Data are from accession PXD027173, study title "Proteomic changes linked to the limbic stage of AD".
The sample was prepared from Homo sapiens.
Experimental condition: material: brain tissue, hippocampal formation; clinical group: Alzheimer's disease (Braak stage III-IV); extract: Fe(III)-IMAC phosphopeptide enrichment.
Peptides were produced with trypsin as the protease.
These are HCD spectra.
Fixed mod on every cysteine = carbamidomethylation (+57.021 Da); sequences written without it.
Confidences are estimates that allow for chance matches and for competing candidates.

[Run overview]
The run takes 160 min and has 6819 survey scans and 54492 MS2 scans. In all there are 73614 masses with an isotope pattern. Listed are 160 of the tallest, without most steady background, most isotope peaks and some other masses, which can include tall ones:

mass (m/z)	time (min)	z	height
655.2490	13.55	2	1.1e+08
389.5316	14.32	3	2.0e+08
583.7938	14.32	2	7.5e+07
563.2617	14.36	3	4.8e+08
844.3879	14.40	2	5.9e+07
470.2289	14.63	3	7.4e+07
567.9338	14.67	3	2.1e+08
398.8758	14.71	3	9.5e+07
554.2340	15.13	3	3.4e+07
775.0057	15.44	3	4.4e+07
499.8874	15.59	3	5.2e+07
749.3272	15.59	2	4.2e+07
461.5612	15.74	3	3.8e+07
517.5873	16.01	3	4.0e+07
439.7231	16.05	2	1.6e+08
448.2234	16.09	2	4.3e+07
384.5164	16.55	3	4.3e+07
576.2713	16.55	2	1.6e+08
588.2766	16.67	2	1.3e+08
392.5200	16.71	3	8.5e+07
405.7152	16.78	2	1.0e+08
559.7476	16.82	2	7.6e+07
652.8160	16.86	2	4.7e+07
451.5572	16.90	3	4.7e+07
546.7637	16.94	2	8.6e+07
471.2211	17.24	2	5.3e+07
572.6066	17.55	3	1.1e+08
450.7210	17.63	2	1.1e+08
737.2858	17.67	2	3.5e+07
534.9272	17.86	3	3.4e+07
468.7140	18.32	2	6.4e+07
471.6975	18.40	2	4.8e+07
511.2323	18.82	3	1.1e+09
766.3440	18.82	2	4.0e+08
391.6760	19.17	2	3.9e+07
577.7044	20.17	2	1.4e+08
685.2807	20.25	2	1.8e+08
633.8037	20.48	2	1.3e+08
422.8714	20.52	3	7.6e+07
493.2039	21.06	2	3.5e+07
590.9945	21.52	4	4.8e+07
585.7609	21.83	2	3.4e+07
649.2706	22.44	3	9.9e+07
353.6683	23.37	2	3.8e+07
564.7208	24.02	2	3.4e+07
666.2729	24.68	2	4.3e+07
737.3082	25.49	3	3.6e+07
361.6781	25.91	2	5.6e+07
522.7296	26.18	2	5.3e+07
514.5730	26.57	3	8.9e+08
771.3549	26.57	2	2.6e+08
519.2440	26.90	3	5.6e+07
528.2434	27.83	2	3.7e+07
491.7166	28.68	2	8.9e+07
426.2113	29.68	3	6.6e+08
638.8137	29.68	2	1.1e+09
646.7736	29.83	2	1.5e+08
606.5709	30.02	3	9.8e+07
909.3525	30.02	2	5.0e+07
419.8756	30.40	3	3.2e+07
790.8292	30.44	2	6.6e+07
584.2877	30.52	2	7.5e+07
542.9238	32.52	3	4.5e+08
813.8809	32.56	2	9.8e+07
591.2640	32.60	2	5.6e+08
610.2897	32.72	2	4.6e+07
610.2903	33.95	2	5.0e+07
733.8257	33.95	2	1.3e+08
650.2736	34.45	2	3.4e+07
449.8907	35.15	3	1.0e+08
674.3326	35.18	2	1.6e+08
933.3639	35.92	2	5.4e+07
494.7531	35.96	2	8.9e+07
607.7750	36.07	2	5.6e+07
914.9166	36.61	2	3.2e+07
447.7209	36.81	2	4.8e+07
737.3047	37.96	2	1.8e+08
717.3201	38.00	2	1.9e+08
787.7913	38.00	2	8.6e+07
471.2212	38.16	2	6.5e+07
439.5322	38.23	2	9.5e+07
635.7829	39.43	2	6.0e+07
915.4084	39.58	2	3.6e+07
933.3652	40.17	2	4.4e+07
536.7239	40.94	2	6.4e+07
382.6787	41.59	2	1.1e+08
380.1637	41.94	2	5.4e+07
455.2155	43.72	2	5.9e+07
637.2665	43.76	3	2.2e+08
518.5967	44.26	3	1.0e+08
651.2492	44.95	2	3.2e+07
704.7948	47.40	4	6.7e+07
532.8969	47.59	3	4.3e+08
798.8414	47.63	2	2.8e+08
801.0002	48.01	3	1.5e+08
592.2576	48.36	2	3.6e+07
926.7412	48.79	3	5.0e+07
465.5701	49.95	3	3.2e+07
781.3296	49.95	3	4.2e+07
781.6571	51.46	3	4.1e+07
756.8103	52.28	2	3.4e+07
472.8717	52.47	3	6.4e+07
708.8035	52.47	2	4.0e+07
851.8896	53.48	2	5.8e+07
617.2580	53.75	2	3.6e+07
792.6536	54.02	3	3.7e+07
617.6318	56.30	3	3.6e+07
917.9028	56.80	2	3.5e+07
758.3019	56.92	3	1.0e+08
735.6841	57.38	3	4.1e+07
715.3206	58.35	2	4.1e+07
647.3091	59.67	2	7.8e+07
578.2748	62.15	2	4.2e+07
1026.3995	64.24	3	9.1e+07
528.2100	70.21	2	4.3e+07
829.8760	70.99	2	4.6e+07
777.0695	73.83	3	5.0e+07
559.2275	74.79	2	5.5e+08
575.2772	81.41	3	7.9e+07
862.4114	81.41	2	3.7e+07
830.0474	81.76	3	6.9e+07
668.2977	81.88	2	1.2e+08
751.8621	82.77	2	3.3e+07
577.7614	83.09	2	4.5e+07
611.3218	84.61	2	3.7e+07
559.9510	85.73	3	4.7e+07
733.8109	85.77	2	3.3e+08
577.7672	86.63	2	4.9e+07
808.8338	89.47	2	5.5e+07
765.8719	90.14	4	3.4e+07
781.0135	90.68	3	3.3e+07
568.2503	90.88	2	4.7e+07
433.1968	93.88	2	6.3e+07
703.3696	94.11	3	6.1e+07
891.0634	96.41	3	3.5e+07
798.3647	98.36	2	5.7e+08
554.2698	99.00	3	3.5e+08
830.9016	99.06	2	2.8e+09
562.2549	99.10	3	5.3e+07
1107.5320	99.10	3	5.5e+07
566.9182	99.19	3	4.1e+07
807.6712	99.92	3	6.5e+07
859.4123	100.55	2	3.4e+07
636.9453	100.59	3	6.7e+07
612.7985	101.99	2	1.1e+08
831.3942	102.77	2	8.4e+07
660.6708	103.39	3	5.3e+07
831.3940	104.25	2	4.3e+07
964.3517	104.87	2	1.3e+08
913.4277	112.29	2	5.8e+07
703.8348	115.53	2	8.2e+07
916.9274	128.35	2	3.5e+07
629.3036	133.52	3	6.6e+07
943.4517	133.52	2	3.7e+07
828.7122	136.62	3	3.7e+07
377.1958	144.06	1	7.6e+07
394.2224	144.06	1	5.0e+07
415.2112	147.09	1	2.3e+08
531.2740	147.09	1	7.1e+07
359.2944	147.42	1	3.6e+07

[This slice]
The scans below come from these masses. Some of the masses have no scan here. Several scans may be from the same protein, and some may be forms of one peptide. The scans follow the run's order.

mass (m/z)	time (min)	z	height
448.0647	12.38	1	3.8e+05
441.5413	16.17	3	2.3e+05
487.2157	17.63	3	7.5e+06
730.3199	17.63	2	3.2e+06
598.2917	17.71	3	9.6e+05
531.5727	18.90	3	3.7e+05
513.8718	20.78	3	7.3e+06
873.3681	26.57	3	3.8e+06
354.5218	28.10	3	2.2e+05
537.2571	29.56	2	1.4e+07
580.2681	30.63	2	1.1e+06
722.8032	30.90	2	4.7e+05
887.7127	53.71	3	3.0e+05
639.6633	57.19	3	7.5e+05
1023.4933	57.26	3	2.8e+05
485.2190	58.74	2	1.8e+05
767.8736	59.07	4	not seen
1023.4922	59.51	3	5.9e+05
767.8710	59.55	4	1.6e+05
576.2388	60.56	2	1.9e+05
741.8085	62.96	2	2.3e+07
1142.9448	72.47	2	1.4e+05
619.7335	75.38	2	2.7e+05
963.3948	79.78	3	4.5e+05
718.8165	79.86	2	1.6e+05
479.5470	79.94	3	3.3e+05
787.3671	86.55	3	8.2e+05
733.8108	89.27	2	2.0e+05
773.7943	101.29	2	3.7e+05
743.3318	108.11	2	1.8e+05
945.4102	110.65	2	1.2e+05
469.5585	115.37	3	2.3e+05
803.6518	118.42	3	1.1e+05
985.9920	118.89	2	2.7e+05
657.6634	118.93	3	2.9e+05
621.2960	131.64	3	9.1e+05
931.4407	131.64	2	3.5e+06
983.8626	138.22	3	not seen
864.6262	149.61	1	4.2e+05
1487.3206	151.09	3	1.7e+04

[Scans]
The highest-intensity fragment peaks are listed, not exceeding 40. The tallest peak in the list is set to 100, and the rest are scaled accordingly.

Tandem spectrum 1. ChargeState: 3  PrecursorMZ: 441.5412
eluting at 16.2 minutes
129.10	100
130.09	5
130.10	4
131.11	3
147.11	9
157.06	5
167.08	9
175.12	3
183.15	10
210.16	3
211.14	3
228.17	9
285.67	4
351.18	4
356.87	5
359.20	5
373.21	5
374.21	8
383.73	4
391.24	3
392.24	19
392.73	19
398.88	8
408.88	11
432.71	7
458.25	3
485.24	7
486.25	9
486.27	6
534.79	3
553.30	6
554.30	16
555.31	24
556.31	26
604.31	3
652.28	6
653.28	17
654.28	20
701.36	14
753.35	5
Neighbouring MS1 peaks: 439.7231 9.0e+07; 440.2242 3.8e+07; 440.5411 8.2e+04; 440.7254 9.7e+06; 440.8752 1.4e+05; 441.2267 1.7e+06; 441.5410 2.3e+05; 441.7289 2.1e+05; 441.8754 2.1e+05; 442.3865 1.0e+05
What each peak is: 175.12 -> y1; 359.20 -> y3; 604.31 -> y6; 701.36 -> y7; 351.18 -> y7^2+; 486.27 -> y10^2+; 534.79 -> y11^2+; 356.87 -> y11^3+; 157.06 -> b2-H3PO4; 408.88 -> parent-H3PO4^3+
Candidate peptides:
1) SS[Phospho]PAAKPGSTPSR [0.70]
2) S[Phospho]SPAAKPGSTPSR [0.15]
Source protein: Microtubule-associated protein RP/EB family member 2 (MAPRE2, Q15555)

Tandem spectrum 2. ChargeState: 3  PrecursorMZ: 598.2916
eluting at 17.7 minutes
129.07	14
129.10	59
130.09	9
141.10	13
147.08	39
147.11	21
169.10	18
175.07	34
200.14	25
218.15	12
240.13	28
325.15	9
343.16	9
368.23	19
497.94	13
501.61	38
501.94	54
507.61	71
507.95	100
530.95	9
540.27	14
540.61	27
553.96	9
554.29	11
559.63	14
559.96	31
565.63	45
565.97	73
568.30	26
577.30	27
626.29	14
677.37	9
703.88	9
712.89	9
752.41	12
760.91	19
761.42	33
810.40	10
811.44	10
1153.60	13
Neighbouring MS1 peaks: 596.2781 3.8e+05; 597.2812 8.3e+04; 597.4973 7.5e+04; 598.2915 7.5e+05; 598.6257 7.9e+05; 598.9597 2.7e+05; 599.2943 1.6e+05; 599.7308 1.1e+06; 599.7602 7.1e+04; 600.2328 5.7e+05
What each peak is: 147.11 -> y1; 218.15 -> y2; 626.29 -> y12^2+; 540.27 -> y16^3+; 175.07 -> b2; 343.16 -> b4; 129.10 -> y1-H2O; 130.09 -> y1-NH3; 200.14 -> y2-H2O; 811.44 -> y8-H3PO4; 1153.60 -> y12-H3PO4; 577.30 -> y12-H3PO4^2+; 760.91 -> y16-H3PO4^2+; 325.15 -> b4-H2O; 147.08 -> a2; 565.63 -> parent-H3PO4^3+; 240.13 -> internal PAA; 368.23 -> internal PAAK; 565.97 -> parent-H3PO4^3+ iso1; 761.42 -> y16-H3PO4^2+ iso1
Candidate peptides:
1) SSPAAKPGSTPS[Phospho]RPSSAK [0.30]
2) SSPAAKPGSTPSRPSS[Phospho]AK [0.25]
3) SSPAAKPGST[Phospho]PSRPSSAK [0.15]
4) SSPAAKPGSTPSRPS[Phospho]SAK [0.15]
Source protein: Microtubule-associated protein RP/EB family member 2 (MAPRE2, Q15555)

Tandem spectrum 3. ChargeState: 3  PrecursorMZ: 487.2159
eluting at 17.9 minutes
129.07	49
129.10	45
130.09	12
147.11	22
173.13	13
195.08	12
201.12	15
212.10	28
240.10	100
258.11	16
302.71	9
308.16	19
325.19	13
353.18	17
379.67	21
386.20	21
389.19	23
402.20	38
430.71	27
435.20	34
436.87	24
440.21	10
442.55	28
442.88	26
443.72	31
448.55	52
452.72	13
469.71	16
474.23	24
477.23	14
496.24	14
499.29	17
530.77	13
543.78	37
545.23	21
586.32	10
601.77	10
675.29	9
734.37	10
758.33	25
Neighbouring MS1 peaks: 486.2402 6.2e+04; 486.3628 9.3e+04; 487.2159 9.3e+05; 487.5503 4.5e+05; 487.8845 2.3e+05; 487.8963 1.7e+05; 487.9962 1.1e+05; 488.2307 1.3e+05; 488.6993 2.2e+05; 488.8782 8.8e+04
What each peak is: 147.11 -> y1; 734.37 -> y6; 545.23 -> y9^2+; 601.77 -> y10^2+; 258.11 -> b2; 129.10 -> y1-H2O; 130.09 -> y1-NH3; 402.20 -> y7-H3PO4^2+; 452.72 -> y8-H3PO4^2+; 496.24 -> y9-H3PO4^2+; 240.10 -> b2-H2O; 353.18 -> b3-H2O; 440.21 -> b4-H2O
Candidate peptides:
1) EQLSTS[Phospho]EENSKK [0.90]
2) EQLST[Phospho]SEENSKK [0.05]
Source protein: Alpha-S2-casein (CSN1S2, P02663, Bos taurus), a common contaminant

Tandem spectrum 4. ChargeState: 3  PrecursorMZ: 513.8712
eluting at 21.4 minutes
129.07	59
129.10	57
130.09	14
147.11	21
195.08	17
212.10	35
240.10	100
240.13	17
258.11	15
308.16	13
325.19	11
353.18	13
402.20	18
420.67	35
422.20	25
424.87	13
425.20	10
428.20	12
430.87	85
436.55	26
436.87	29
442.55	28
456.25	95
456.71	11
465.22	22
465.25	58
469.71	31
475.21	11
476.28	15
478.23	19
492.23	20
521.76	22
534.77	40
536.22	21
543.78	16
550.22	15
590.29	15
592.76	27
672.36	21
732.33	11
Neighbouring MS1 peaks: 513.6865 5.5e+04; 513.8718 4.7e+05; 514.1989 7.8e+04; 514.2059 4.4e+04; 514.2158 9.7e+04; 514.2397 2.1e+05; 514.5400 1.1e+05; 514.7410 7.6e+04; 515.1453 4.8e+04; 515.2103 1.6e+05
What each peak is: 147.11 -> y1; 476.28 -> y4; 258.11 -> b2; 129.10 -> y1-H2O; 130.09 -> y1-NH3; 402.20 -> y7-H3PO4^2+; 536.22 -> y9-H3PO4^2+; 592.76 -> y10-H3PO4^2+; 240.10 -> b2-H2O; 353.18 -> b3-H2O
Candidate peptides:
1) EQLS[Phospho]TS[Phospho]EENSKK [0.60]
2) EQLST[Phospho]S[Phospho]EENSKK [0.20]
Source protein: Alpha-S2-casein (CSN1S2, P02663, Bos taurus), a common contaminant, if the peptide is right

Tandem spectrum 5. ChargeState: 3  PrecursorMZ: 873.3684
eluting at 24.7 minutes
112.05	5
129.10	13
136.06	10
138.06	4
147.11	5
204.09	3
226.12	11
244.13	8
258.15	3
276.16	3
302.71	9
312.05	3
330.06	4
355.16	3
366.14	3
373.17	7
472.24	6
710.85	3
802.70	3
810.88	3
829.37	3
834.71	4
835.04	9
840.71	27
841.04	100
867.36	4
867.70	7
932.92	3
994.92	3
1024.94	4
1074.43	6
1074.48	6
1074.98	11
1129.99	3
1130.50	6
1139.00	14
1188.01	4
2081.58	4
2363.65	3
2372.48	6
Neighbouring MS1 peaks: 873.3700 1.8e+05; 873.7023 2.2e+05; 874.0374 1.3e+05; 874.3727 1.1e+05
What each peak is: no ion series assigned
Candidate peptides: no confident match

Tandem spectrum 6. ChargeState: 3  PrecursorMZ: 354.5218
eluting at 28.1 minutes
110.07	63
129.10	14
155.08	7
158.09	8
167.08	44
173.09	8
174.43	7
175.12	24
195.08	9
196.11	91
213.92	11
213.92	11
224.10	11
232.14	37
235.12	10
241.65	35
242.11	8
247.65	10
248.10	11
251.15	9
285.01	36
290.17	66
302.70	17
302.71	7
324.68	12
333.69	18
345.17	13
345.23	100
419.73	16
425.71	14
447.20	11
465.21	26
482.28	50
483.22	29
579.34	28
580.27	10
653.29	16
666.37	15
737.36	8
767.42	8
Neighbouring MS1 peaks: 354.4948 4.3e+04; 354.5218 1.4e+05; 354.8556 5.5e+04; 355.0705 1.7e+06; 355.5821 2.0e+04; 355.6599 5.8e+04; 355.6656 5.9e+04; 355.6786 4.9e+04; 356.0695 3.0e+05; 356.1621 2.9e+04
What each peak is: 175.12 -> y1; 232.14 -> y2; 345.23 -> y3; 482.28 -> y4; 241.65 -> y4^2+; 579.34 -> y5; 290.17 -> y5^2+; 666.37 -> y6; 333.69 -> y6^2+; 767.42 -> y7; 419.73 -> y8^2+; 224.10 -> b3; 483.22 -> b6; 580.27 -> b7; 158.09 -> y1-NH3; 324.68 -> y6-H2O^2+; 465.21 -> b6-H2O; 196.11 -> a3; 155.08 -> internal AT-H2O; 167.08 -> internal S[Dehydrated]P; 173.09 -> internal AT; 235.12 -> internal PH; 251.15 -> internal HL; 110.07 -> Imm-H
Candidate peptides:
1) GS[Dehydrated]PATSPHLGR [0.85]
Source protein: Ras and Rab interactor 1 (RIN1, Q13671)

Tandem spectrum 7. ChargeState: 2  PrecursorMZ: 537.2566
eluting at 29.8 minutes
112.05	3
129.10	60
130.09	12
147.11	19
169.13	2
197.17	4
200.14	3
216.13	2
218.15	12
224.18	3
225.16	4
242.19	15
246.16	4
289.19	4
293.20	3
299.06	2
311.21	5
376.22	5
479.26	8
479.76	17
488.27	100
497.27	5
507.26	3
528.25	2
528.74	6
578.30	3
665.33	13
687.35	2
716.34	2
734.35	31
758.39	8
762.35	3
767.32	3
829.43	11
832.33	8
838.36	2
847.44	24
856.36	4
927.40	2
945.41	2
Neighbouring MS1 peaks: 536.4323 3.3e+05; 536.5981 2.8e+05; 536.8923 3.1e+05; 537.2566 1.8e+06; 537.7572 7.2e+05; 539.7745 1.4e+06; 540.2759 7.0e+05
What each peak is: 147.11 -> y1; 218.15 -> y2; 289.19 -> y3; 376.22 -> y4; 507.26 -> y5; 578.30 -> y6; 665.33 -> y7; 832.33 -> y8; 945.41 -> y9; 242.19 -> b2; 856.36 -> b8; 927.40 -> b9; 129.10 -> y1-H2O; 130.09 -> y1-NH3; 200.14 -> y2-H2O; 734.35 -> y8-H3PO4; 847.44 -> y9-H3PO4; 224.18 -> b2-H2O; 225.16 -> b2-NH3; 311.21 -> b3-H3PO4; 687.35 -> b7-H3PO4; 767.32 -> b7-H2O; 758.39 -> b8-H3PO4; 838.36 -> b8-H2O; 829.43 -> b9-H3PO4; 488.27 -> parent-H3PO4^2+; 528.25 -> parent-H2O^2+; 528.74 -> parent-NH3^2+
Candidate peptides:
1) KLS[Phospho]SAMSAAK [0.98]
Source protein: Malate dehydrogenase, cytoplasmic (MDH1, P40925)

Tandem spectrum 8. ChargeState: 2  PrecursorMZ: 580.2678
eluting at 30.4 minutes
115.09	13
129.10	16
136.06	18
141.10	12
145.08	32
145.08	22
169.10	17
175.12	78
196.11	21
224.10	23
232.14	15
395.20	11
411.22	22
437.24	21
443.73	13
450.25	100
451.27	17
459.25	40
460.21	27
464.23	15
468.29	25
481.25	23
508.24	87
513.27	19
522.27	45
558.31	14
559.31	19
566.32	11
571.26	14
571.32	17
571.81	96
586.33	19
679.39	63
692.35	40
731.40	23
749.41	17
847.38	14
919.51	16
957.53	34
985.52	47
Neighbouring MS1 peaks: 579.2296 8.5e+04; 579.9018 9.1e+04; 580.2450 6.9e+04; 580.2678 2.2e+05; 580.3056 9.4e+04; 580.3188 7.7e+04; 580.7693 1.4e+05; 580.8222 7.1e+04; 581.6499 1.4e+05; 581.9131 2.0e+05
What each peak is: 175.12 -> y1; 232.14 -> y2; 847.38 -> y7; 508.24 -> y9^2+; 749.41 -> y7-H3PO4; 459.25 -> y9-H3PO4^2+; 224.10 -> b3-H2O; 571.26 -> parent-H2O^2+
Candidate peptides:
1) GSPATS[Phospho]PHLGR [0.80]
2) GSPAT[Phospho]SPHLGR [0.05]
Source protein: Ras and Rab interactor 1 (RIN1, Q13671)

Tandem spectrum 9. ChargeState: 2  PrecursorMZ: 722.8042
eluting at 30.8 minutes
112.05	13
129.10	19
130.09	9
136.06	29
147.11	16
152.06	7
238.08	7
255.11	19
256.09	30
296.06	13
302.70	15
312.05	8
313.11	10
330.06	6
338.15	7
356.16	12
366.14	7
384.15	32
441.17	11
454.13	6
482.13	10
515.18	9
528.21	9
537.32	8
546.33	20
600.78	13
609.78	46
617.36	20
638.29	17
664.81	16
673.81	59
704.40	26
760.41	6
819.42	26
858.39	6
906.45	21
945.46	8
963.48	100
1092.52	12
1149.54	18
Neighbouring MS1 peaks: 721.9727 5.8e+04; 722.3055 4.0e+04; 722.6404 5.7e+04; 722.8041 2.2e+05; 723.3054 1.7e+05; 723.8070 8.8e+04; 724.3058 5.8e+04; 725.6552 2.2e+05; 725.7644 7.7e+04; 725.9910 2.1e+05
What each peak is: 147.11 -> y1; 546.33 -> y6; 617.36 -> y7; 704.40 -> y8; 819.42 -> y9; 906.45 -> y10; 963.48 -> y11; 1092.52 -> y12; 1149.54 -> y13; 296.06 -> b3; 482.13 -> b5; 129.10 -> y1-H2O; 130.09 -> y1-NH3; 945.46 -> y11-H2O; 609.78 -> y14-H3PO4^2+; 638.29 -> y15-H3PO4^2+; 255.11 -> b4-H3PO4; 384.15 -> b5-H3PO4; 441.17 -> b6-H3PO4; 528.21 -> b7-H3PO4; 454.13 -> a5; 673.81 -> parent-H3PO4^2+
Candidate peptides:
1) AGS[Phospho]GEGSDSAGGATLK [0.99]
Source protein: 3',5'-cyclic-AMP phosphodiesterase 4D (PDE4D, Q08499)

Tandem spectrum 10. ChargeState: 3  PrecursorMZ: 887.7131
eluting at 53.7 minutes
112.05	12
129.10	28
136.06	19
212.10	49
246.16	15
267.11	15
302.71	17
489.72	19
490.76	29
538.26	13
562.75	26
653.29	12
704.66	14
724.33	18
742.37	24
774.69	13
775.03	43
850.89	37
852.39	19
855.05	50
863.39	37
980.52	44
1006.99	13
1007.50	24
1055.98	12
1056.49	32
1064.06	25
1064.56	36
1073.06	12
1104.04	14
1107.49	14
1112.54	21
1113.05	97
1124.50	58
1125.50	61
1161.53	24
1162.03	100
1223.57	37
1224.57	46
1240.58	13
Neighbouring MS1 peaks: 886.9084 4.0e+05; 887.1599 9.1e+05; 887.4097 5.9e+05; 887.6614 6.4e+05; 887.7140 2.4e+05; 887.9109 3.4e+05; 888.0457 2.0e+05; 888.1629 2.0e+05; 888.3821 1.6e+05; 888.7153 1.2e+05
What each peak is: 538.26 -> y10^2+; 863.39 -> b7; 129.10 -> y1-H2O; 850.89 -> y17-H3PO4^2+; 855.05 -> parent-H3PO4^3+
Candidate peptides:
1) FTDKDQQPSGS[Phospho]EGEDDDAEAALKK [0.35]
2) FTDKDQQPS[Phospho]GSEGEDDDAEAALKK [0.25]
Source protein: THUMP domain-containing protein 1 (THUMPD1, Q9NXG2), if the peptide is right

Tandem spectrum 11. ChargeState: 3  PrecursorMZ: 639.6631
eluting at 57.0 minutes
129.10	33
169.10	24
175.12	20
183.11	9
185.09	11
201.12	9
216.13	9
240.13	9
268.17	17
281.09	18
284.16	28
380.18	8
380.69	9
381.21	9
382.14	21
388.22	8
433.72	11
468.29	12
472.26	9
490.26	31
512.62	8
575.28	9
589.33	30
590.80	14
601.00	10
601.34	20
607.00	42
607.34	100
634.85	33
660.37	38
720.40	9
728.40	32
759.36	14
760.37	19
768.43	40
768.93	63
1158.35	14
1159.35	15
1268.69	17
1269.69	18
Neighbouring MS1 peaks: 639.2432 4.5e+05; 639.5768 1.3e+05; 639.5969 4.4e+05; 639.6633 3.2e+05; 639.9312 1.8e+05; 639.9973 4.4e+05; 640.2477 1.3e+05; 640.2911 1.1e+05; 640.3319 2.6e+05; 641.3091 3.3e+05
What each peak is: 388.22 -> y4; 728.40 -> y7; 472.26 -> y9^2+; 1268.69 -> y12; 634.85 -> y12^2+; 768.43 -> y15^2+; 512.62 -> y15^3+; 281.09 -> b2; 382.14 -> b3; 129.10 -> y1-H2O; 183.11 -> b2-H3PO4; 284.16 -> b3-H3PO4; 381.21 -> b4-H3PO4; 607.00 -> parent-H3PO4^3+; 268.17 -> internal PAV; 768.93 -> y15^2+ iso1; 1269.69 -> y12 iso1
Candidate peptides:
1) S[Phospho]LTPAVPVESKPDKPSGK [0.60]
2) SLT[Phospho]PAVPVESKPDKPSGK [0.30]
Source protein: Isoform 5 of Calpastatin (CAST, P20810-5) (or a close relative)

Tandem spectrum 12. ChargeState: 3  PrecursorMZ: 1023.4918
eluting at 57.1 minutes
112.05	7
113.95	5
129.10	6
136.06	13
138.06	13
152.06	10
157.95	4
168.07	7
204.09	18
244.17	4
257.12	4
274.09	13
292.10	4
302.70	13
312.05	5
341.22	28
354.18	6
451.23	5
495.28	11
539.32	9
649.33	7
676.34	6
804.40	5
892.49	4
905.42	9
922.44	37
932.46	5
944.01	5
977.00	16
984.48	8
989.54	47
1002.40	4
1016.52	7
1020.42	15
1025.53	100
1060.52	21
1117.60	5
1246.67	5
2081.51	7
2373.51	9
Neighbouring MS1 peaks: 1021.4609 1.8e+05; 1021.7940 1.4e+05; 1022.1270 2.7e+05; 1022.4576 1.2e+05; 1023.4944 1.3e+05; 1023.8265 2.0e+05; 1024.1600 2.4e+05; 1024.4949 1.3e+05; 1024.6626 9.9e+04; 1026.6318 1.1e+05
What each peak is: 244.17 -> y2; 341.22 -> y3; 539.32 -> y5; 892.49 -> y8; 989.54 -> y9; 495.28 -> y9^2+; 1117.60 -> y10; 1020.42 -> b10; 129.10 -> y1-H2O; 1016.52 -> y18-NH3^2+; 354.18 -> b5-H2O; 922.44 -> b10-H3PO4; 1002.40 -> b10-H2O; 451.23 -> internal PQQP; 649.33 -> internal PPQQPT; 676.34 -> internal PPPQQQ
Candidate peptides:
1) GSGVAQS[Phospho]PQQPPPQQQQQQPPQQPTPPK [0.70]
2) GS[Phospho]GVAQSPQQPPPQQQQQQPPQQPTPPK [0.20]
Source protein: Phosphofurin acidic cluster sorting protein 1 (PACS1, Q6VY07)

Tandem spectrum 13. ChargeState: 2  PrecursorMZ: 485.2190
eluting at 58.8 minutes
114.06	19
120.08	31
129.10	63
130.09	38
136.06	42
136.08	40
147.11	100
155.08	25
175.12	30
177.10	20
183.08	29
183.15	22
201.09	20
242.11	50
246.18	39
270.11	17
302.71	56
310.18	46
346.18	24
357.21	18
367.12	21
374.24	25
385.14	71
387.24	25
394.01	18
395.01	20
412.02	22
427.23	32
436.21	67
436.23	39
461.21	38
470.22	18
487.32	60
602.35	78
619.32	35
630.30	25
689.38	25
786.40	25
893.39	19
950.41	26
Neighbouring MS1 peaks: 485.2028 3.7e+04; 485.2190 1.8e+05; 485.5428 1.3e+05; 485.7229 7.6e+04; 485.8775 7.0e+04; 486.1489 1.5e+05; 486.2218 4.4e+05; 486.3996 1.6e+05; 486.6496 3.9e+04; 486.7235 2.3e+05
What each peak is: 147.11 -> y1; 246.18 -> y2; 374.24 -> y3; 487.32 -> y4; 602.35 -> y5; 689.38 -> y6; 114.06 -> b1; 129.10 -> y1-H2O; 130.09 -> y1-NH3; 357.21 -> y3-NH3; 183.08 -> b2-H3PO4; 270.11 -> b3-H3PO4; 385.14 -> b4-H3PO4; 436.23 -> parent-H3PO4^2+
Candidate peptides:
1) [Acetyl]-AS[Phospho]SDIQVK [0.95]
2) [Acetyl]-ASS[Phospho]DIQVK [0.05]
Source protein: Stathmin (STMN1, P16949)

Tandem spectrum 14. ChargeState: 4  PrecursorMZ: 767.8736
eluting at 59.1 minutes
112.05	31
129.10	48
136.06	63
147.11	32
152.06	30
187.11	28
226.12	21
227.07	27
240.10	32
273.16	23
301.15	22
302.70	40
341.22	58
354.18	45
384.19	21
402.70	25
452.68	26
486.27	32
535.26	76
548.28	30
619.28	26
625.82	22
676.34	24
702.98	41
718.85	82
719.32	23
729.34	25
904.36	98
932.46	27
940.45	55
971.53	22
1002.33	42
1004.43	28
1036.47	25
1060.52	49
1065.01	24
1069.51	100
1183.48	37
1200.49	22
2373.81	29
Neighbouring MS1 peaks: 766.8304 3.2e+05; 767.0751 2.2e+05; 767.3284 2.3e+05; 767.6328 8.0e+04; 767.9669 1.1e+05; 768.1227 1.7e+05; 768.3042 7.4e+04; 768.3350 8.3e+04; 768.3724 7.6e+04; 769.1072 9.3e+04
What each peak is: 147.11 -> y1; 341.22 -> y3; 619.28 -> y5; 1069.51 -> y9; 535.26 -> y9^2+; 1065.01 -> y18^2+; 301.15 -> b4; 940.45 -> b10; 129.10 -> y1-H2O; 729.34 -> y6-H2O; 971.53 -> y9-H3PO4; 486.27 -> y9-H3PO4^2+; 354.18 -> b5-H2O; 273.16 -> a4; 384.19 -> internal AQSP; 548.28 -> internal PQQPP; 676.34 -> internal PPPQQQ
Candidate peptides:
1) GSGVAQSPQQPPPQQQQQQPPQQPT[Phospho]PPK [0.60]
Source protein: Phosphofurin acidic cluster sorting protein 1 (PACS1, Q6VY07), if the peptide is right

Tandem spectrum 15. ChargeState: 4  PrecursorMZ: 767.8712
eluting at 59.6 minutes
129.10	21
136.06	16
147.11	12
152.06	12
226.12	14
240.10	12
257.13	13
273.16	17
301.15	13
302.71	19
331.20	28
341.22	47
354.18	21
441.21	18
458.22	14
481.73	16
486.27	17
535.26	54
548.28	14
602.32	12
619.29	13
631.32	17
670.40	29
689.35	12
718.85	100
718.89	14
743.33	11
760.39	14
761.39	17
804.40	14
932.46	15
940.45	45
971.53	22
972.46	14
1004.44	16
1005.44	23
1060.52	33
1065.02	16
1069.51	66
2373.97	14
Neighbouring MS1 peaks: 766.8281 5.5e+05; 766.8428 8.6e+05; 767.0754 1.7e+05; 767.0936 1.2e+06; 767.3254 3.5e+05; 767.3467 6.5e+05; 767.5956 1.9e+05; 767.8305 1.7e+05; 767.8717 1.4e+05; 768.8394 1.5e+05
What each peak is: 147.11 -> y1; 341.22 -> y3; 619.29 -> y5; 972.46 -> y8; 1069.51 -> y9; 535.26 -> y9^2+; 1065.02 -> y18^2+; 301.15 -> b4; 940.45 -> b10; 129.10 -> y1-H2O; 971.53 -> y9-H3PO4; 486.27 -> y9-H3PO4^2+; 354.18 -> b5-H2O; 273.16 -> a4; 226.12 -> internal PQ; 257.13 -> internal QQ; 441.21 -> internal QSPQ; 548.28 -> internal PQQPP
Candidate peptides:
1) GSGVAQSPQQPPPQQQQQQPPQQPT[Phospho]PPK [0.90]
Source protein: Phosphofurin acidic cluster sorting protein 1 (PACS1, Q6VY07)

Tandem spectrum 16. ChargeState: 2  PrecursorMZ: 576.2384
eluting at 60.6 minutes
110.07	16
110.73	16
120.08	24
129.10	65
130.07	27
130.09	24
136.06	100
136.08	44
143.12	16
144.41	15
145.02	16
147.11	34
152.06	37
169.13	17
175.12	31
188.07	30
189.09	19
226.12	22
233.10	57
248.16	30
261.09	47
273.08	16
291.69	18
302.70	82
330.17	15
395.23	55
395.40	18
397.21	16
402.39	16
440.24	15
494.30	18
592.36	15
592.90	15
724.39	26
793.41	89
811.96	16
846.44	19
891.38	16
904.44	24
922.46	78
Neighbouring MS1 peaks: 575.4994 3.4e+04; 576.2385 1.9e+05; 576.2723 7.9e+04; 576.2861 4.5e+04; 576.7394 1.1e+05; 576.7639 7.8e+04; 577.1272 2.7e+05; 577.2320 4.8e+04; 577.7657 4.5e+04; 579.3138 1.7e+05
What each peak is: 147.11 -> y1; 248.16 -> y2; 395.23 -> y3; 494.30 -> y4; 724.39 -> y6; 891.38 -> y7; 261.09 -> b2; 129.10 -> y1-H2O; 130.09 -> y1-NH3; 793.41 -> y7-H3PO4; 397.21 -> y7-H3PO4^2+; 922.46 -> y8-H3PO4; 233.10 -> a2; 330.17 -> internal TEV; 120.08 -> Imm-F
Candidate peptides:
1) MES[Phospho]TEVFTK [0.95]
Source protein: Alpha-S2-casein (CSN1S2, P02663, Bos taurus), a common contaminant

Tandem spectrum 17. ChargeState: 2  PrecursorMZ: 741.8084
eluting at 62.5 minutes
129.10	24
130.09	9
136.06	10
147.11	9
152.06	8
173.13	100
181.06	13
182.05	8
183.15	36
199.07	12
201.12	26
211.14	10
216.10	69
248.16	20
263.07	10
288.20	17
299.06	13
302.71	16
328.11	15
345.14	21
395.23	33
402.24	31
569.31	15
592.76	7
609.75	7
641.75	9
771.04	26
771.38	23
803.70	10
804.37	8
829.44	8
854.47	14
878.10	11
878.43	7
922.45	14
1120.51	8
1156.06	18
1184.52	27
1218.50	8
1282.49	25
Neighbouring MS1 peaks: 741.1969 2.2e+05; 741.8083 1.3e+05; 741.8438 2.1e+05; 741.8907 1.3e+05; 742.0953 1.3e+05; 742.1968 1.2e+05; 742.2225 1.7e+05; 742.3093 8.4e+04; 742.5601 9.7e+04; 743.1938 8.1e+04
Relative to scan 16, this peptide measures about 331.14 Da heavier. The peaks in common include scan 16's y1, y2 and y3.
What each peak is: 147.11 -> y1; 248.16 -> y2; 395.23 -> y3; 1282.49 -> y10; 641.75 -> y10^2+; 201.12 -> b2; 129.10 -> y1-H2O; 130.09 -> y1-NH3; 922.45 -> y8-H3PO4; 1184.52 -> y10-H3PO4; 1218.50 -> y10-CH4SO; 592.76 -> y10-H3PO4^2+; 609.75 -> y10-CH4SO^2+; 173.13 -> a2
Candidate peptides:
1) TVDM[Oxidation]EST[Phospho]EVFTK [0.60]
2) TVDM[Oxidation]ES[Phospho]TEVFTK [0.40]
Source protein: Alpha-S2-casein (CSN1S2, P02663, Bos taurus), a common contaminant

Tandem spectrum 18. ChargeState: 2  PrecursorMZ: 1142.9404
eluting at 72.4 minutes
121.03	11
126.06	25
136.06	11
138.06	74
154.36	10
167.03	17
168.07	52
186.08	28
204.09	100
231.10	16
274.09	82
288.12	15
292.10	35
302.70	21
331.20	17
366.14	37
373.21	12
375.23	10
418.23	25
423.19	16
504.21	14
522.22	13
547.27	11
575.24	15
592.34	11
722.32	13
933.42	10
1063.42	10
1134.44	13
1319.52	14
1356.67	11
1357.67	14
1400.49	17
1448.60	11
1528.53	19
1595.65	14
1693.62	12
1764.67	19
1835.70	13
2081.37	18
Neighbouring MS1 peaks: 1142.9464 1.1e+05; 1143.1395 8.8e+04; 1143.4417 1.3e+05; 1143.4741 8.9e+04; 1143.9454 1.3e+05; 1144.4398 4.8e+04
What each peak is: 331.20 -> y3; 418.23 -> y4; 547.27 -> y5; 231.10 -> b2; 288.12 -> b3; 522.22 -> b5; 1319.52 -> y13-H3PO4; 1528.53 -> y14-NH3; 504.21 -> b5-H2O; 575.24 -> b6-H2O; 722.32 -> b7-H2O; 1134.44 -> parent-NH3^2+
Candidate peptides:
1) TEGYAAFQEDS[Phospho]SGDEAESPSK [0.45]
2) TEGYAAFQEDSS[Phospho]GDEAESPSK [0.40]
Source protein: RalA-binding protein 1 (RALBP1, Q15311)

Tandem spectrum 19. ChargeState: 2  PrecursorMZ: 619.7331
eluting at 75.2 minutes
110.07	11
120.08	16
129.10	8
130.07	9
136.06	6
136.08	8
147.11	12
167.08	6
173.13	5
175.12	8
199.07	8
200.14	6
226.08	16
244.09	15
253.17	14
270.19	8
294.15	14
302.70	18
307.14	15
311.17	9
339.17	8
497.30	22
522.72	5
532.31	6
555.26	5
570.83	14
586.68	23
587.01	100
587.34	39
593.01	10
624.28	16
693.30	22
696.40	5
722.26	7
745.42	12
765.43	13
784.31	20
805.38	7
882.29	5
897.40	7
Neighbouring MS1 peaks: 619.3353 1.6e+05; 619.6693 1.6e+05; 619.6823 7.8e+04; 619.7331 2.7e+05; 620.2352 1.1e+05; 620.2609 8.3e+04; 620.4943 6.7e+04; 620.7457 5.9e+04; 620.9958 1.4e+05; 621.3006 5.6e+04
What each peak is: 147.11 -> y1; 307.14 -> y2; 555.26 -> y4; 722.26 -> y5; 882.29 -> y6; 244.09 -> b2; 129.10 -> y1-H2O; 624.28 -> y5-H3PO4; 784.31 -> y6-H3PO4; 897.40 -> y7-H3PO4; 226.08 -> b2-H2O; 339.17 -> b3-H2O; 120.08 -> Imm-F
Candidate peptides:
1) ENLCS[Phospho]TFCK [0.95]
Source protein: Alpha-S2-casein (CSN1S2, P02663, Bos taurus), a common contaminant

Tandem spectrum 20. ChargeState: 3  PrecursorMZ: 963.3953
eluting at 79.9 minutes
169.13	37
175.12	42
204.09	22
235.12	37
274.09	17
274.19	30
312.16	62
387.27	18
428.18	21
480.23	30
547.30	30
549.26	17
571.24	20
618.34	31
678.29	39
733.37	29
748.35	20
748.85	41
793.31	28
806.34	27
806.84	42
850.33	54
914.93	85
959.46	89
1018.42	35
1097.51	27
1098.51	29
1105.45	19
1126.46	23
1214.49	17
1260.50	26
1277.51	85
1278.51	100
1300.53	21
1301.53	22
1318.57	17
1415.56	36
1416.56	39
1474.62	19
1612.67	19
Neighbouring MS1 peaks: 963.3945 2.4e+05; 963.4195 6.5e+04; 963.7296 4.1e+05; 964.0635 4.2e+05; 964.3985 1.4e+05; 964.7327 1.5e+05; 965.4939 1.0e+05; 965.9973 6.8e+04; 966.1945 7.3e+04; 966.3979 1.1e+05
What each peak is: no ion series assigned
Candidate peptides: unidentified

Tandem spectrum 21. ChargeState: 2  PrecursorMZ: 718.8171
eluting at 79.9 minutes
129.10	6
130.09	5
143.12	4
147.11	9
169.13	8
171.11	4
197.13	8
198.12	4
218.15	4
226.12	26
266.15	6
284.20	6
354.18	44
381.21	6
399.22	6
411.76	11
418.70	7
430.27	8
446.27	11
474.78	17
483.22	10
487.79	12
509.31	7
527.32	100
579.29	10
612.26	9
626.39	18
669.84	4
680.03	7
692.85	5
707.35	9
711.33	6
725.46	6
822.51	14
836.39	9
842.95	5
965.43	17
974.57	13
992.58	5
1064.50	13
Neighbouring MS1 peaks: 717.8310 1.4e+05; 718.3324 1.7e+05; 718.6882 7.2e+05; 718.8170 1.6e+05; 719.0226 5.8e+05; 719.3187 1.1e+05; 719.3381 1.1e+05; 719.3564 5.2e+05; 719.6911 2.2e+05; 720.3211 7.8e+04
What each peak is: 147.11 -> y1; 171.11 -> b2; 284.20 -> b3; 707.35 -> b6; 129.10 -> y1-H2O; 130.09 -> y1-NH3; 143.12 -> a2
Candidate peptides:
1) GLLT[Phospho]EIQCKS[Phospho]K [0.90]
Source protein: Bile acid receptor (NR1H4, Q96RI1)

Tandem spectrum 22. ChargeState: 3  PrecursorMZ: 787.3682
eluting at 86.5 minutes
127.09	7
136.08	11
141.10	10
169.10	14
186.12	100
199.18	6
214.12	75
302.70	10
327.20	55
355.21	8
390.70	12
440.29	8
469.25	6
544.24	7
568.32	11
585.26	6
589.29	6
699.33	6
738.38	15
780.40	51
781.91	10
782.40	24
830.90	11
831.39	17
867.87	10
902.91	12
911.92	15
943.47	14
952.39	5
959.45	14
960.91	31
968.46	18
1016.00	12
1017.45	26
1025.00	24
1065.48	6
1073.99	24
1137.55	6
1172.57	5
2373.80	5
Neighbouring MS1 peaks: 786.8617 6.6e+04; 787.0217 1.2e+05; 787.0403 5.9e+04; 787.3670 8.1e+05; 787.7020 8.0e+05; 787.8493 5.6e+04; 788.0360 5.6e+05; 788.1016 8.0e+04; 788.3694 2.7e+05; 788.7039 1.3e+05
What each peak is: 355.21 -> y3; 469.25 -> y4; 568.32 -> y5; 780.40 -> y7; 390.70 -> y7^2+; 943.47 -> y8; 1172.57 -> y10; 867.87 -> y15^2+; 960.91 -> y16^2+; 1017.45 -> y17^2+; 1073.99 -> y18^2+; 214.12 -> b2; 327.20 -> b3; 440.29 -> b4; 911.92 -> y16-H3PO4^2+; 952.39 -> y16-NH3^2+; 968.46 -> y17-H3PO4^2+; 1025.00 -> y18-H3PO4^2+; 1065.48 -> y18-NH3^2+; 186.12 -> a2; 136.08 -> Imm-Y
Candidate peptides:
1) NVIIWGNHSS[Phospho]TQYPDVNHAK [0.50]
2) NVIIWGNHS[Phospho]STQYPDVNHAK [0.45]
Source protein: Malate dehydrogenase, cytoplasmic (MDH1, P40925)

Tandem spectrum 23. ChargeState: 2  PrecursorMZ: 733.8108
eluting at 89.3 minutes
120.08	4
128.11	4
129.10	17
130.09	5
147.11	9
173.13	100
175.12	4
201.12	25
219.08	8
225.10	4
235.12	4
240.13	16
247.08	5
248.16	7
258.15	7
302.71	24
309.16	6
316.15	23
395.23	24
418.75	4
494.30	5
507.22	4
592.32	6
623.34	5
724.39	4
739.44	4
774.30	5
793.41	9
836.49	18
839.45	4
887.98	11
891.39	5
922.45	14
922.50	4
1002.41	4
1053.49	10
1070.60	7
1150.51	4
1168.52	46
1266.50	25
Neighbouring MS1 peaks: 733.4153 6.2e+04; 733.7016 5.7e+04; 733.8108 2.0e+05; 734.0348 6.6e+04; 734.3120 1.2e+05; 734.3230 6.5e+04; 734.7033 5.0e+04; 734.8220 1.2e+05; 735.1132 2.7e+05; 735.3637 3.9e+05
Compared with scan 16, the neutral mass is about 315.14 Da heavier. Recurring here: that scan's y1, y2, y3, y4, y6 and y7.
What each peak is: 147.11 -> y1; 248.16 -> y2; 395.23 -> y3; 494.30 -> y4; 623.34 -> y5; 724.39 -> y6; 891.39 -> y7; 1266.50 -> y10; 201.12 -> b2; 316.15 -> b3; 129.10 -> y1-H2O; 130.09 -> y1-NH3; 793.41 -> y7-H3PO4; 922.45 -> y8-H3PO4; 1002.41 -> y8-H2O; 1053.49 -> y9-H3PO4; 1168.52 -> y10-H3PO4; 173.13 -> a2; 219.08 -> internal DM-CO; 247.08 -> internal DM; 120.08 -> Imm-F
Candidate peptides:
1) TVDMES[Phospho]TEVFTK [0.95]
Source protein: Alpha-S2-casein (CSN1S2, P02663, Bos taurus), a common contaminant

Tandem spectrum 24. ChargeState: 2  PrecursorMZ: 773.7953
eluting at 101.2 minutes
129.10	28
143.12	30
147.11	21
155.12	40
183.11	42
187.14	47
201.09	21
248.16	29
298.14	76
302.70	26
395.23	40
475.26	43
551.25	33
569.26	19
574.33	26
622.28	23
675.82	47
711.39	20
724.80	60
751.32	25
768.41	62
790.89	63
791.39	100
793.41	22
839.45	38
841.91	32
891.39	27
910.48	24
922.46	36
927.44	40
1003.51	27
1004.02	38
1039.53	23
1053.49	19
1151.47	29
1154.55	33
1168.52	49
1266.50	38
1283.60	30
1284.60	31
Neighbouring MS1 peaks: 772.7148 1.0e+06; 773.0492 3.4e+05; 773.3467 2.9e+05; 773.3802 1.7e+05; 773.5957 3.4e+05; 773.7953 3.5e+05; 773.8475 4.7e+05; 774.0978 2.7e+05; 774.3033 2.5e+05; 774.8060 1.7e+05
Against scan 23, this peptide measures about 79.97 Da heavier. Shared peaks include scan 23's y1, y2, y3, y7 and y10.
What each peak is: 147.11 -> y1; 248.16 -> y2; 395.23 -> y3; 891.39 -> y7; 1151.47 -> y9; 1266.50 -> y10; 129.10 -> y1-H2O; 793.41 -> y7-H3PO4; 922.46 -> y8-H3PO4; 1053.49 -> y9-H3PO4; 1168.52 -> y10-H3PO4; 183.11 -> b2-H3PO4; 298.14 -> b3-H3PO4; 724.80 -> parent-H3PO4^2+
Candidate peptides:
1) T[Phospho]VDMES[Phospho]TEVFTK [0.65]
2) T[Phospho]VDMEST[Phospho]EVFTK [0.35]
Source protein: Alpha-S2-casein (CSN1S2, P02663, Bos taurus), a common contaminant

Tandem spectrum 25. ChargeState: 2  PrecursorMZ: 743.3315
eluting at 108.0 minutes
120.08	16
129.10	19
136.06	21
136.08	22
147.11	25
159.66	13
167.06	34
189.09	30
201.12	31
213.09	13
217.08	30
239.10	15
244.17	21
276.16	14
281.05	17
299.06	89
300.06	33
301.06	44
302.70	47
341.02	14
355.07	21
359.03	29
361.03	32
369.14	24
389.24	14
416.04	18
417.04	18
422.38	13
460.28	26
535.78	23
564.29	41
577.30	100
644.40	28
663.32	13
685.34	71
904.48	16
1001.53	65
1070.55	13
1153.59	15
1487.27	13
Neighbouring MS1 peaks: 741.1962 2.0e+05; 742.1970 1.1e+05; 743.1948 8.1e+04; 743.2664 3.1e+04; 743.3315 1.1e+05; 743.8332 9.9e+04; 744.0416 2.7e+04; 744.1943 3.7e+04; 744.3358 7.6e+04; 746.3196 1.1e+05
What each peak is: 147.11 -> y1; 276.16 -> y2; 389.24 -> y3; 460.28 -> y4; 644.40 -> y6; 904.48 -> y8; 1001.53 -> y9; 217.08 -> b2; 129.10 -> y1-H2O; 1070.55 -> y10-H3PO4; 535.78 -> y10-H3PO4^2+; 189.09 -> a2
Candidate peptides:
1) DTTS[Phospho]PMELAALEK [0.99]
Source protein: Phosphofurin acidic cluster sorting protein 1 (PACS1, Q6VY07)

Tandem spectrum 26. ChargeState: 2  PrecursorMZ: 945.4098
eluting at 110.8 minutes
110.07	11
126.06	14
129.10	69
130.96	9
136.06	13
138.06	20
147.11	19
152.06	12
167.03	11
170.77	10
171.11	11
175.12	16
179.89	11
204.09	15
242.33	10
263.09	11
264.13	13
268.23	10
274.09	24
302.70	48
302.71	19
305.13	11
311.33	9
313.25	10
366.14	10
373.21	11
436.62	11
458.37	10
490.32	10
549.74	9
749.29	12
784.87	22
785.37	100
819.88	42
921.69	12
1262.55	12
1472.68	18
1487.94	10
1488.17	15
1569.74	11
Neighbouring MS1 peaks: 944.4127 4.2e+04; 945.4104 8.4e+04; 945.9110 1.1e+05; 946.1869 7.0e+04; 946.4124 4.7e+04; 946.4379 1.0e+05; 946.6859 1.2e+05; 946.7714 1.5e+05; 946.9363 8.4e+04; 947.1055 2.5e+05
What each peak is: no ion series assigned
Candidate peptides: unidentified

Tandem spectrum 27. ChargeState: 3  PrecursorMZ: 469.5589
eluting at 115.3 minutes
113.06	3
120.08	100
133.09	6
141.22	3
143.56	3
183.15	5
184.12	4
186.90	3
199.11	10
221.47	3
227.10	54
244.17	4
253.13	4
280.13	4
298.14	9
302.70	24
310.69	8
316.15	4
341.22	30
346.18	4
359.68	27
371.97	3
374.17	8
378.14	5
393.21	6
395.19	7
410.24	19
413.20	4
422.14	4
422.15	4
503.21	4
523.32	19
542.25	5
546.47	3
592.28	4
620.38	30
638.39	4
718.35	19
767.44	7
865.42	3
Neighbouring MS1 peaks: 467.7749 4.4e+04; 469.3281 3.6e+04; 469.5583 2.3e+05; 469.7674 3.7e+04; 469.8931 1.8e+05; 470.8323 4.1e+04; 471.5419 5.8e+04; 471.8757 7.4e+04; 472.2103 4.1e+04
What each peak is: 244.17 -> y2; 341.22 -> y3; 718.35 -> y6; 359.68 -> y6^2+; 865.42 -> y7; 316.15 -> b3; 413.20 -> b4; 542.25 -> b5; 410.24 -> y4-H3PO4; 523.32 -> y5-H3PO4; 620.38 -> y6-H3PO4; 310.69 -> y6-H3PO4^2+; 767.44 -> y7-H3PO4; 298.14 -> b3-H2O; 395.19 -> b4-H2O; 199.11 -> internal PE-CO; 227.10 -> internal PE; 374.17 -> internal PEF; 378.14 -> internal PLS[Phospho]; 120.08 -> Imm-F
Candidate peptides:
1) ESVPEFPLS[Phospho]PPK [0.99]
Source protein: Stathmin (STMN1, P16949)

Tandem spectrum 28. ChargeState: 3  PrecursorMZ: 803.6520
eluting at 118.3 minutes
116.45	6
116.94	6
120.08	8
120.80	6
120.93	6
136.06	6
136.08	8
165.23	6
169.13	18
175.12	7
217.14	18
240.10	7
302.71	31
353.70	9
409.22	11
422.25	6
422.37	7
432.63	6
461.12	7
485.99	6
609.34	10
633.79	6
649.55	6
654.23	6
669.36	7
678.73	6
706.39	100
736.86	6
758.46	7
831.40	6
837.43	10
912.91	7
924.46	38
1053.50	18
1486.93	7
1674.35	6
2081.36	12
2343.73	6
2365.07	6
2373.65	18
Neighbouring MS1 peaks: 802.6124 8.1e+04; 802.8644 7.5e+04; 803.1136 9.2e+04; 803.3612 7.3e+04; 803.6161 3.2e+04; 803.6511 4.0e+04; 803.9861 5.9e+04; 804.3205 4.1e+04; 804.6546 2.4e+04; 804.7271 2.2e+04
What each peak is: 175.12 -> y1; 409.22 -> y3; 609.34 -> y5; 706.39 -> y6; 353.70 -> y6^2+; 837.43 -> y7; 924.46 -> y8; 1053.50 -> y9; 217.14 -> a2; 120.08 -> Imm-F
Candidate peptides:
1) LMDDNDS[Phospho]ENNQESMPSLSFR [0.90]
Source protein: A-type voltage-gated potassium channel KCND3 (KCND3, Q9UK17)

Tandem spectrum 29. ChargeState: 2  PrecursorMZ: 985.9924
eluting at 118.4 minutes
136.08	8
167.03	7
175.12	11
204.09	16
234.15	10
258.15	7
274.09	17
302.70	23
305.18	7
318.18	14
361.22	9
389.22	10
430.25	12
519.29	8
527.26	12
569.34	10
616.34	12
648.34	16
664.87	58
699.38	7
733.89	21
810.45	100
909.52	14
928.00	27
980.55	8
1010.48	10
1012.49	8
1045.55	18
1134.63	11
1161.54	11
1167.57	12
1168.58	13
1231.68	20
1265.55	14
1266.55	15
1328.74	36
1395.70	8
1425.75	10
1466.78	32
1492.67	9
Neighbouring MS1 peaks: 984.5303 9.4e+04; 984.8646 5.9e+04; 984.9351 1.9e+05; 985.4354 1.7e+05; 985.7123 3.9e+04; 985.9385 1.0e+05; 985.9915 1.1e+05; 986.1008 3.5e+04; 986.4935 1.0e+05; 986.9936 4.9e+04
What each peak is: 175.12 -> y1; 569.34 -> y5; 810.45 -> y8; 909.52 -> y9; 980.55 -> y10; 519.29 -> y11^2+; 1134.63 -> y12; 1231.68 -> y13; 616.34 -> y13^2+; 1328.74 -> y14; 664.87 -> y14^2+; 318.18 -> b3; 389.22 -> b4; 1161.54 -> b12; 699.38 -> y15-H3PO4^2+; 361.22 -> a4
Candidate peptides:
1) LFGASS[Phospho]PPPGAVPSGPPLSR [0.95]
Source protein: Transmembrane protein 151A (TMEM151A, Q8N4L1)

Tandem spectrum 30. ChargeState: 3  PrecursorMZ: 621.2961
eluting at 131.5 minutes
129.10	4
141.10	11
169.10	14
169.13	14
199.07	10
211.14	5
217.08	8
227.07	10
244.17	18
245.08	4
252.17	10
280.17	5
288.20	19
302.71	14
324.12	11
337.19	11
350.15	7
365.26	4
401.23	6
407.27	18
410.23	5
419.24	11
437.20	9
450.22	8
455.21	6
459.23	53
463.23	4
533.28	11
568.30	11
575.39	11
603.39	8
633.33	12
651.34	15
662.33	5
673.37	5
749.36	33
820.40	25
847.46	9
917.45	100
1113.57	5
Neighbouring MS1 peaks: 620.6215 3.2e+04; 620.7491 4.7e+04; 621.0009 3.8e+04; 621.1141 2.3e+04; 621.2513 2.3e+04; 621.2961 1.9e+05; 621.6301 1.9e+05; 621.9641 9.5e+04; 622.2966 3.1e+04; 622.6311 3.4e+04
What each peak is: 419.24 -> y3; 533.28 -> y4; 662.33 -> y5; 749.36 -> y6; 820.40 -> y7; 917.45 -> y8; 459.23 -> y8^2+; 1113.57 -> y10; 245.08 -> b2; 455.21 -> b4; 568.30 -> b5; 401.23 -> y3-H2O; 450.22 -> y8-H2O^2+; 227.07 -> b2-H2O; 324.12 -> b3-H2O; 437.20 -> b4-H2O; 651.34 -> b6-H3PO4; 847.46 -> b8-H3PO4; 217.08 -> a2; 141.10 -> internal PA-CO; 169.10 -> internal PA; 211.14 -> internal PL
Candidate peptides:
1) EDPLLT[Phospho]PVPASENPFR [0.99]
Source protein: Guanine nucleotide-binding protein G(I)/G(S)/G(O) subunit gamma-2 (GNG2, P59768)

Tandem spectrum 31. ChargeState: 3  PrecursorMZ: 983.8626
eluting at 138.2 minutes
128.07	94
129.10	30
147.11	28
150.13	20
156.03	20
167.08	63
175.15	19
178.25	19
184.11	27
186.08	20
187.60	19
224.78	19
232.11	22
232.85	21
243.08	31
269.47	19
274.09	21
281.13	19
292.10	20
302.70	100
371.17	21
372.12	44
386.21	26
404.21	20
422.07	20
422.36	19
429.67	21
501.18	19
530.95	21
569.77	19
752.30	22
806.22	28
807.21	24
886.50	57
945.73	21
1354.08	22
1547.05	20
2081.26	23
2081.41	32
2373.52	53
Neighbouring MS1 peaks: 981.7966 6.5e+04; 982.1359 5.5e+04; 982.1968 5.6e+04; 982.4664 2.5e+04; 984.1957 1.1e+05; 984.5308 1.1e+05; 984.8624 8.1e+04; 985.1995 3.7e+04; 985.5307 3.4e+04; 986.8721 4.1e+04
What each peak is: no ion series assigned
Candidate peptides: not identified

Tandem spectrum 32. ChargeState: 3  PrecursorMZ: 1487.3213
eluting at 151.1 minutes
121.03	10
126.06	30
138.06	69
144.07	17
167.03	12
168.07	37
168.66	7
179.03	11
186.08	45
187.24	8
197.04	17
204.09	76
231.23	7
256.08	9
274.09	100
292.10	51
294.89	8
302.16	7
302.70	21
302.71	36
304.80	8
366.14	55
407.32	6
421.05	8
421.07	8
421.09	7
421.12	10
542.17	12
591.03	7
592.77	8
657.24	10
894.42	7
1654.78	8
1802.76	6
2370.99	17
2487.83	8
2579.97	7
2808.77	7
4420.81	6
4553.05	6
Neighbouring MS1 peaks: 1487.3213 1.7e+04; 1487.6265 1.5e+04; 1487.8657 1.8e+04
What each peak is: no ion series assigned
Candidate peptides: no reliable match

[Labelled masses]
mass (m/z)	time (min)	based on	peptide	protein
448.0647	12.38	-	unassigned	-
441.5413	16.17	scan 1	SS[Phospho]PAAKPGSTPSR (site uncertain)	MAPRE2
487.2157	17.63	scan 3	EQLSTS[Phospho]EENSKK (site uncertain)	CSN1S2 of Bos taurus, a contaminant
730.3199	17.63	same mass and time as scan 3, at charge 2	EQLSTS[Phospho]EENSKK (site uncertain)	CSN1S2 of Bos taurus, a contaminant
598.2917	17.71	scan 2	SSPAAKPGSTPS[Phospho]RPSSAK (site uncertain)	MAPRE2
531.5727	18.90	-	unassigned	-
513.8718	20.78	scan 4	EQLS[Phospho]TS[Phospho]EENSKK (uncertain)	CSN1S2 of Bos taurus, a contaminant, if the peptide is right
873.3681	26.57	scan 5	unassigned	-
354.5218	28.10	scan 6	GS[Dehydrated]PATSPHLGR	RIN1
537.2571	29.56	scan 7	KLS[Phospho]SAMSAAK	MDH1
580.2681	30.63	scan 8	GSPATS[Phospho]PHLGR (site uncertain)	RIN1
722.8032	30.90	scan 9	AGS[Phospho]GEGSDSAGGATLK	PDE4D
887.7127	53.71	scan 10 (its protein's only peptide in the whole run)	FTDKDQQPSGS[Phospho]EGEDDDAEAALKK (only a guess)	THUMPD1, if the peptide is right (rests on one peptide)
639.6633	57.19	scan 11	S[Phospho]LTPAVPVESKPDKPSGK (site uncertain)	CAST (or a close relative)
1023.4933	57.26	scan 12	GSGVAQS[Phospho]PQQPPPQQQQQQPPQQPTPPK (site uncertain)	PACS1
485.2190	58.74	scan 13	[Acetyl]-AS[Phospho]SDIQVK (site uncertain)	STMN1
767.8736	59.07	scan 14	GSGVAQSPQQPPPQQQQQQPPQQPT[Phospho]PPK (uncertain)	PACS1, if the peptide is right
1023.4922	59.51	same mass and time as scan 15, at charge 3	GSGVAQSPQQPPPQQQQQQPPQQPT[Phospho]PPK	PACS1
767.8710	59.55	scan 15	GSGVAQSPQQPPPQQQQQQPPQQPT[Phospho]PPK	PACS1
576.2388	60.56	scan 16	MES[Phospho]TEVFTK	CSN1S2 of Bos taurus, a contaminant
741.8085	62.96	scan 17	TVDM[Oxidation]EST[Phospho]EVFTK (site uncertain)	CSN1S2 of Bos taurus, a contaminant
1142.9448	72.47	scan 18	TEGYAAFQEDS[Phospho]SGDEAESPSK (site uncertain)	RALBP1
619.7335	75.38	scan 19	ENLCS[Phospho]TFCK	CSN1S2 of Bos taurus, a contaminant
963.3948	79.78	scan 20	unassigned	-
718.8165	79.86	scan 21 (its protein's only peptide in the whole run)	GLLT[Phospho]EIQCKS[Phospho]K	NR1H4 (rests on one peptide)
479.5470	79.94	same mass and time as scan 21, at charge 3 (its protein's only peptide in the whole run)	GLLT[Phospho]EIQCKS[Phospho]K	NR1H4 (rests on one peptide)
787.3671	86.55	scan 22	NVIIWGNHSS[Phospho]TQYPDVNHAK (site uncertain)	MDH1
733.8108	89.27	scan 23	TVDMES[Phospho]TEVFTK	CSN1S2 of Bos taurus, a contaminant
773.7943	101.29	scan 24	T[Phospho]VDMES[Phospho]TEVFTK (site uncertain)	CSN1S2 of Bos taurus, a contaminant
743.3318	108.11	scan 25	DTTS[Phospho]PMELAALEK	PACS1
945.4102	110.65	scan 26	unassigned	-
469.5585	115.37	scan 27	ESVPEFPLS[Phospho]PPK	STMN1
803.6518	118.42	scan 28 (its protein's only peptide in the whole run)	LMDDNDS[Phospho]ENNQESMPSLSFR	KCND3 (rests on one peptide)
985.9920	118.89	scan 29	LFGASS[Phospho]PPPGAVPSGPPLSR	TMEM151A
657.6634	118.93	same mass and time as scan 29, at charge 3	LFGASS[Phospho]PPPGAVPSGPPLSR	TMEM151A
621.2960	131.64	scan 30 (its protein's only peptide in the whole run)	EDPLLT[Phospho]PVPASENPFR	GNG2 (rests on one peptide)
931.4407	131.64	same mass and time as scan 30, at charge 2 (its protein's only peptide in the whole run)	EDPLLT[Phospho]PVPASENPFR	GNG2 (rests on one peptide)
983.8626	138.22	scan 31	unassigned	-
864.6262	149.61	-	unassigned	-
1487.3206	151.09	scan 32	unassigned	-

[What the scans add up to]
- Scans 1 and 2: 2 peptides of Microtubule-associated protein RP/EB family member 2 (MAPRE2, Q15555). These scans cover residues 208-225 of its 327 residues.
- Scans 3, 16, 17, 19, 23 and 24: 4 peptides of Alpha-S2-casein (CSN1S2, P02663, Bos taurus), a common contaminant. These scans cover residues 48-56 and 141-164 of its 222 residues. Scan 4 may belong here too.
- Scans 7 and 22: 2 peptides of Malate dehydrogenase, cytoplasmic (MDH1, P40925). These scans cover residues 180-199 and 239-248 of its 334 residues.
- Scans 12, 15 and 25: 2 peptides of Phosphofurin acidic cluster sorting protein 1 (PACS1, Q6VY07). These scans cover residues 22-49 and 427-439 of its 963 residues. Scan 14 may belong here too.
- Scans 13 and 27: 2 peptides of Stathmin (STMN1, P16949). These scans cover residues 2-9 and 30-41 of its 149 residues.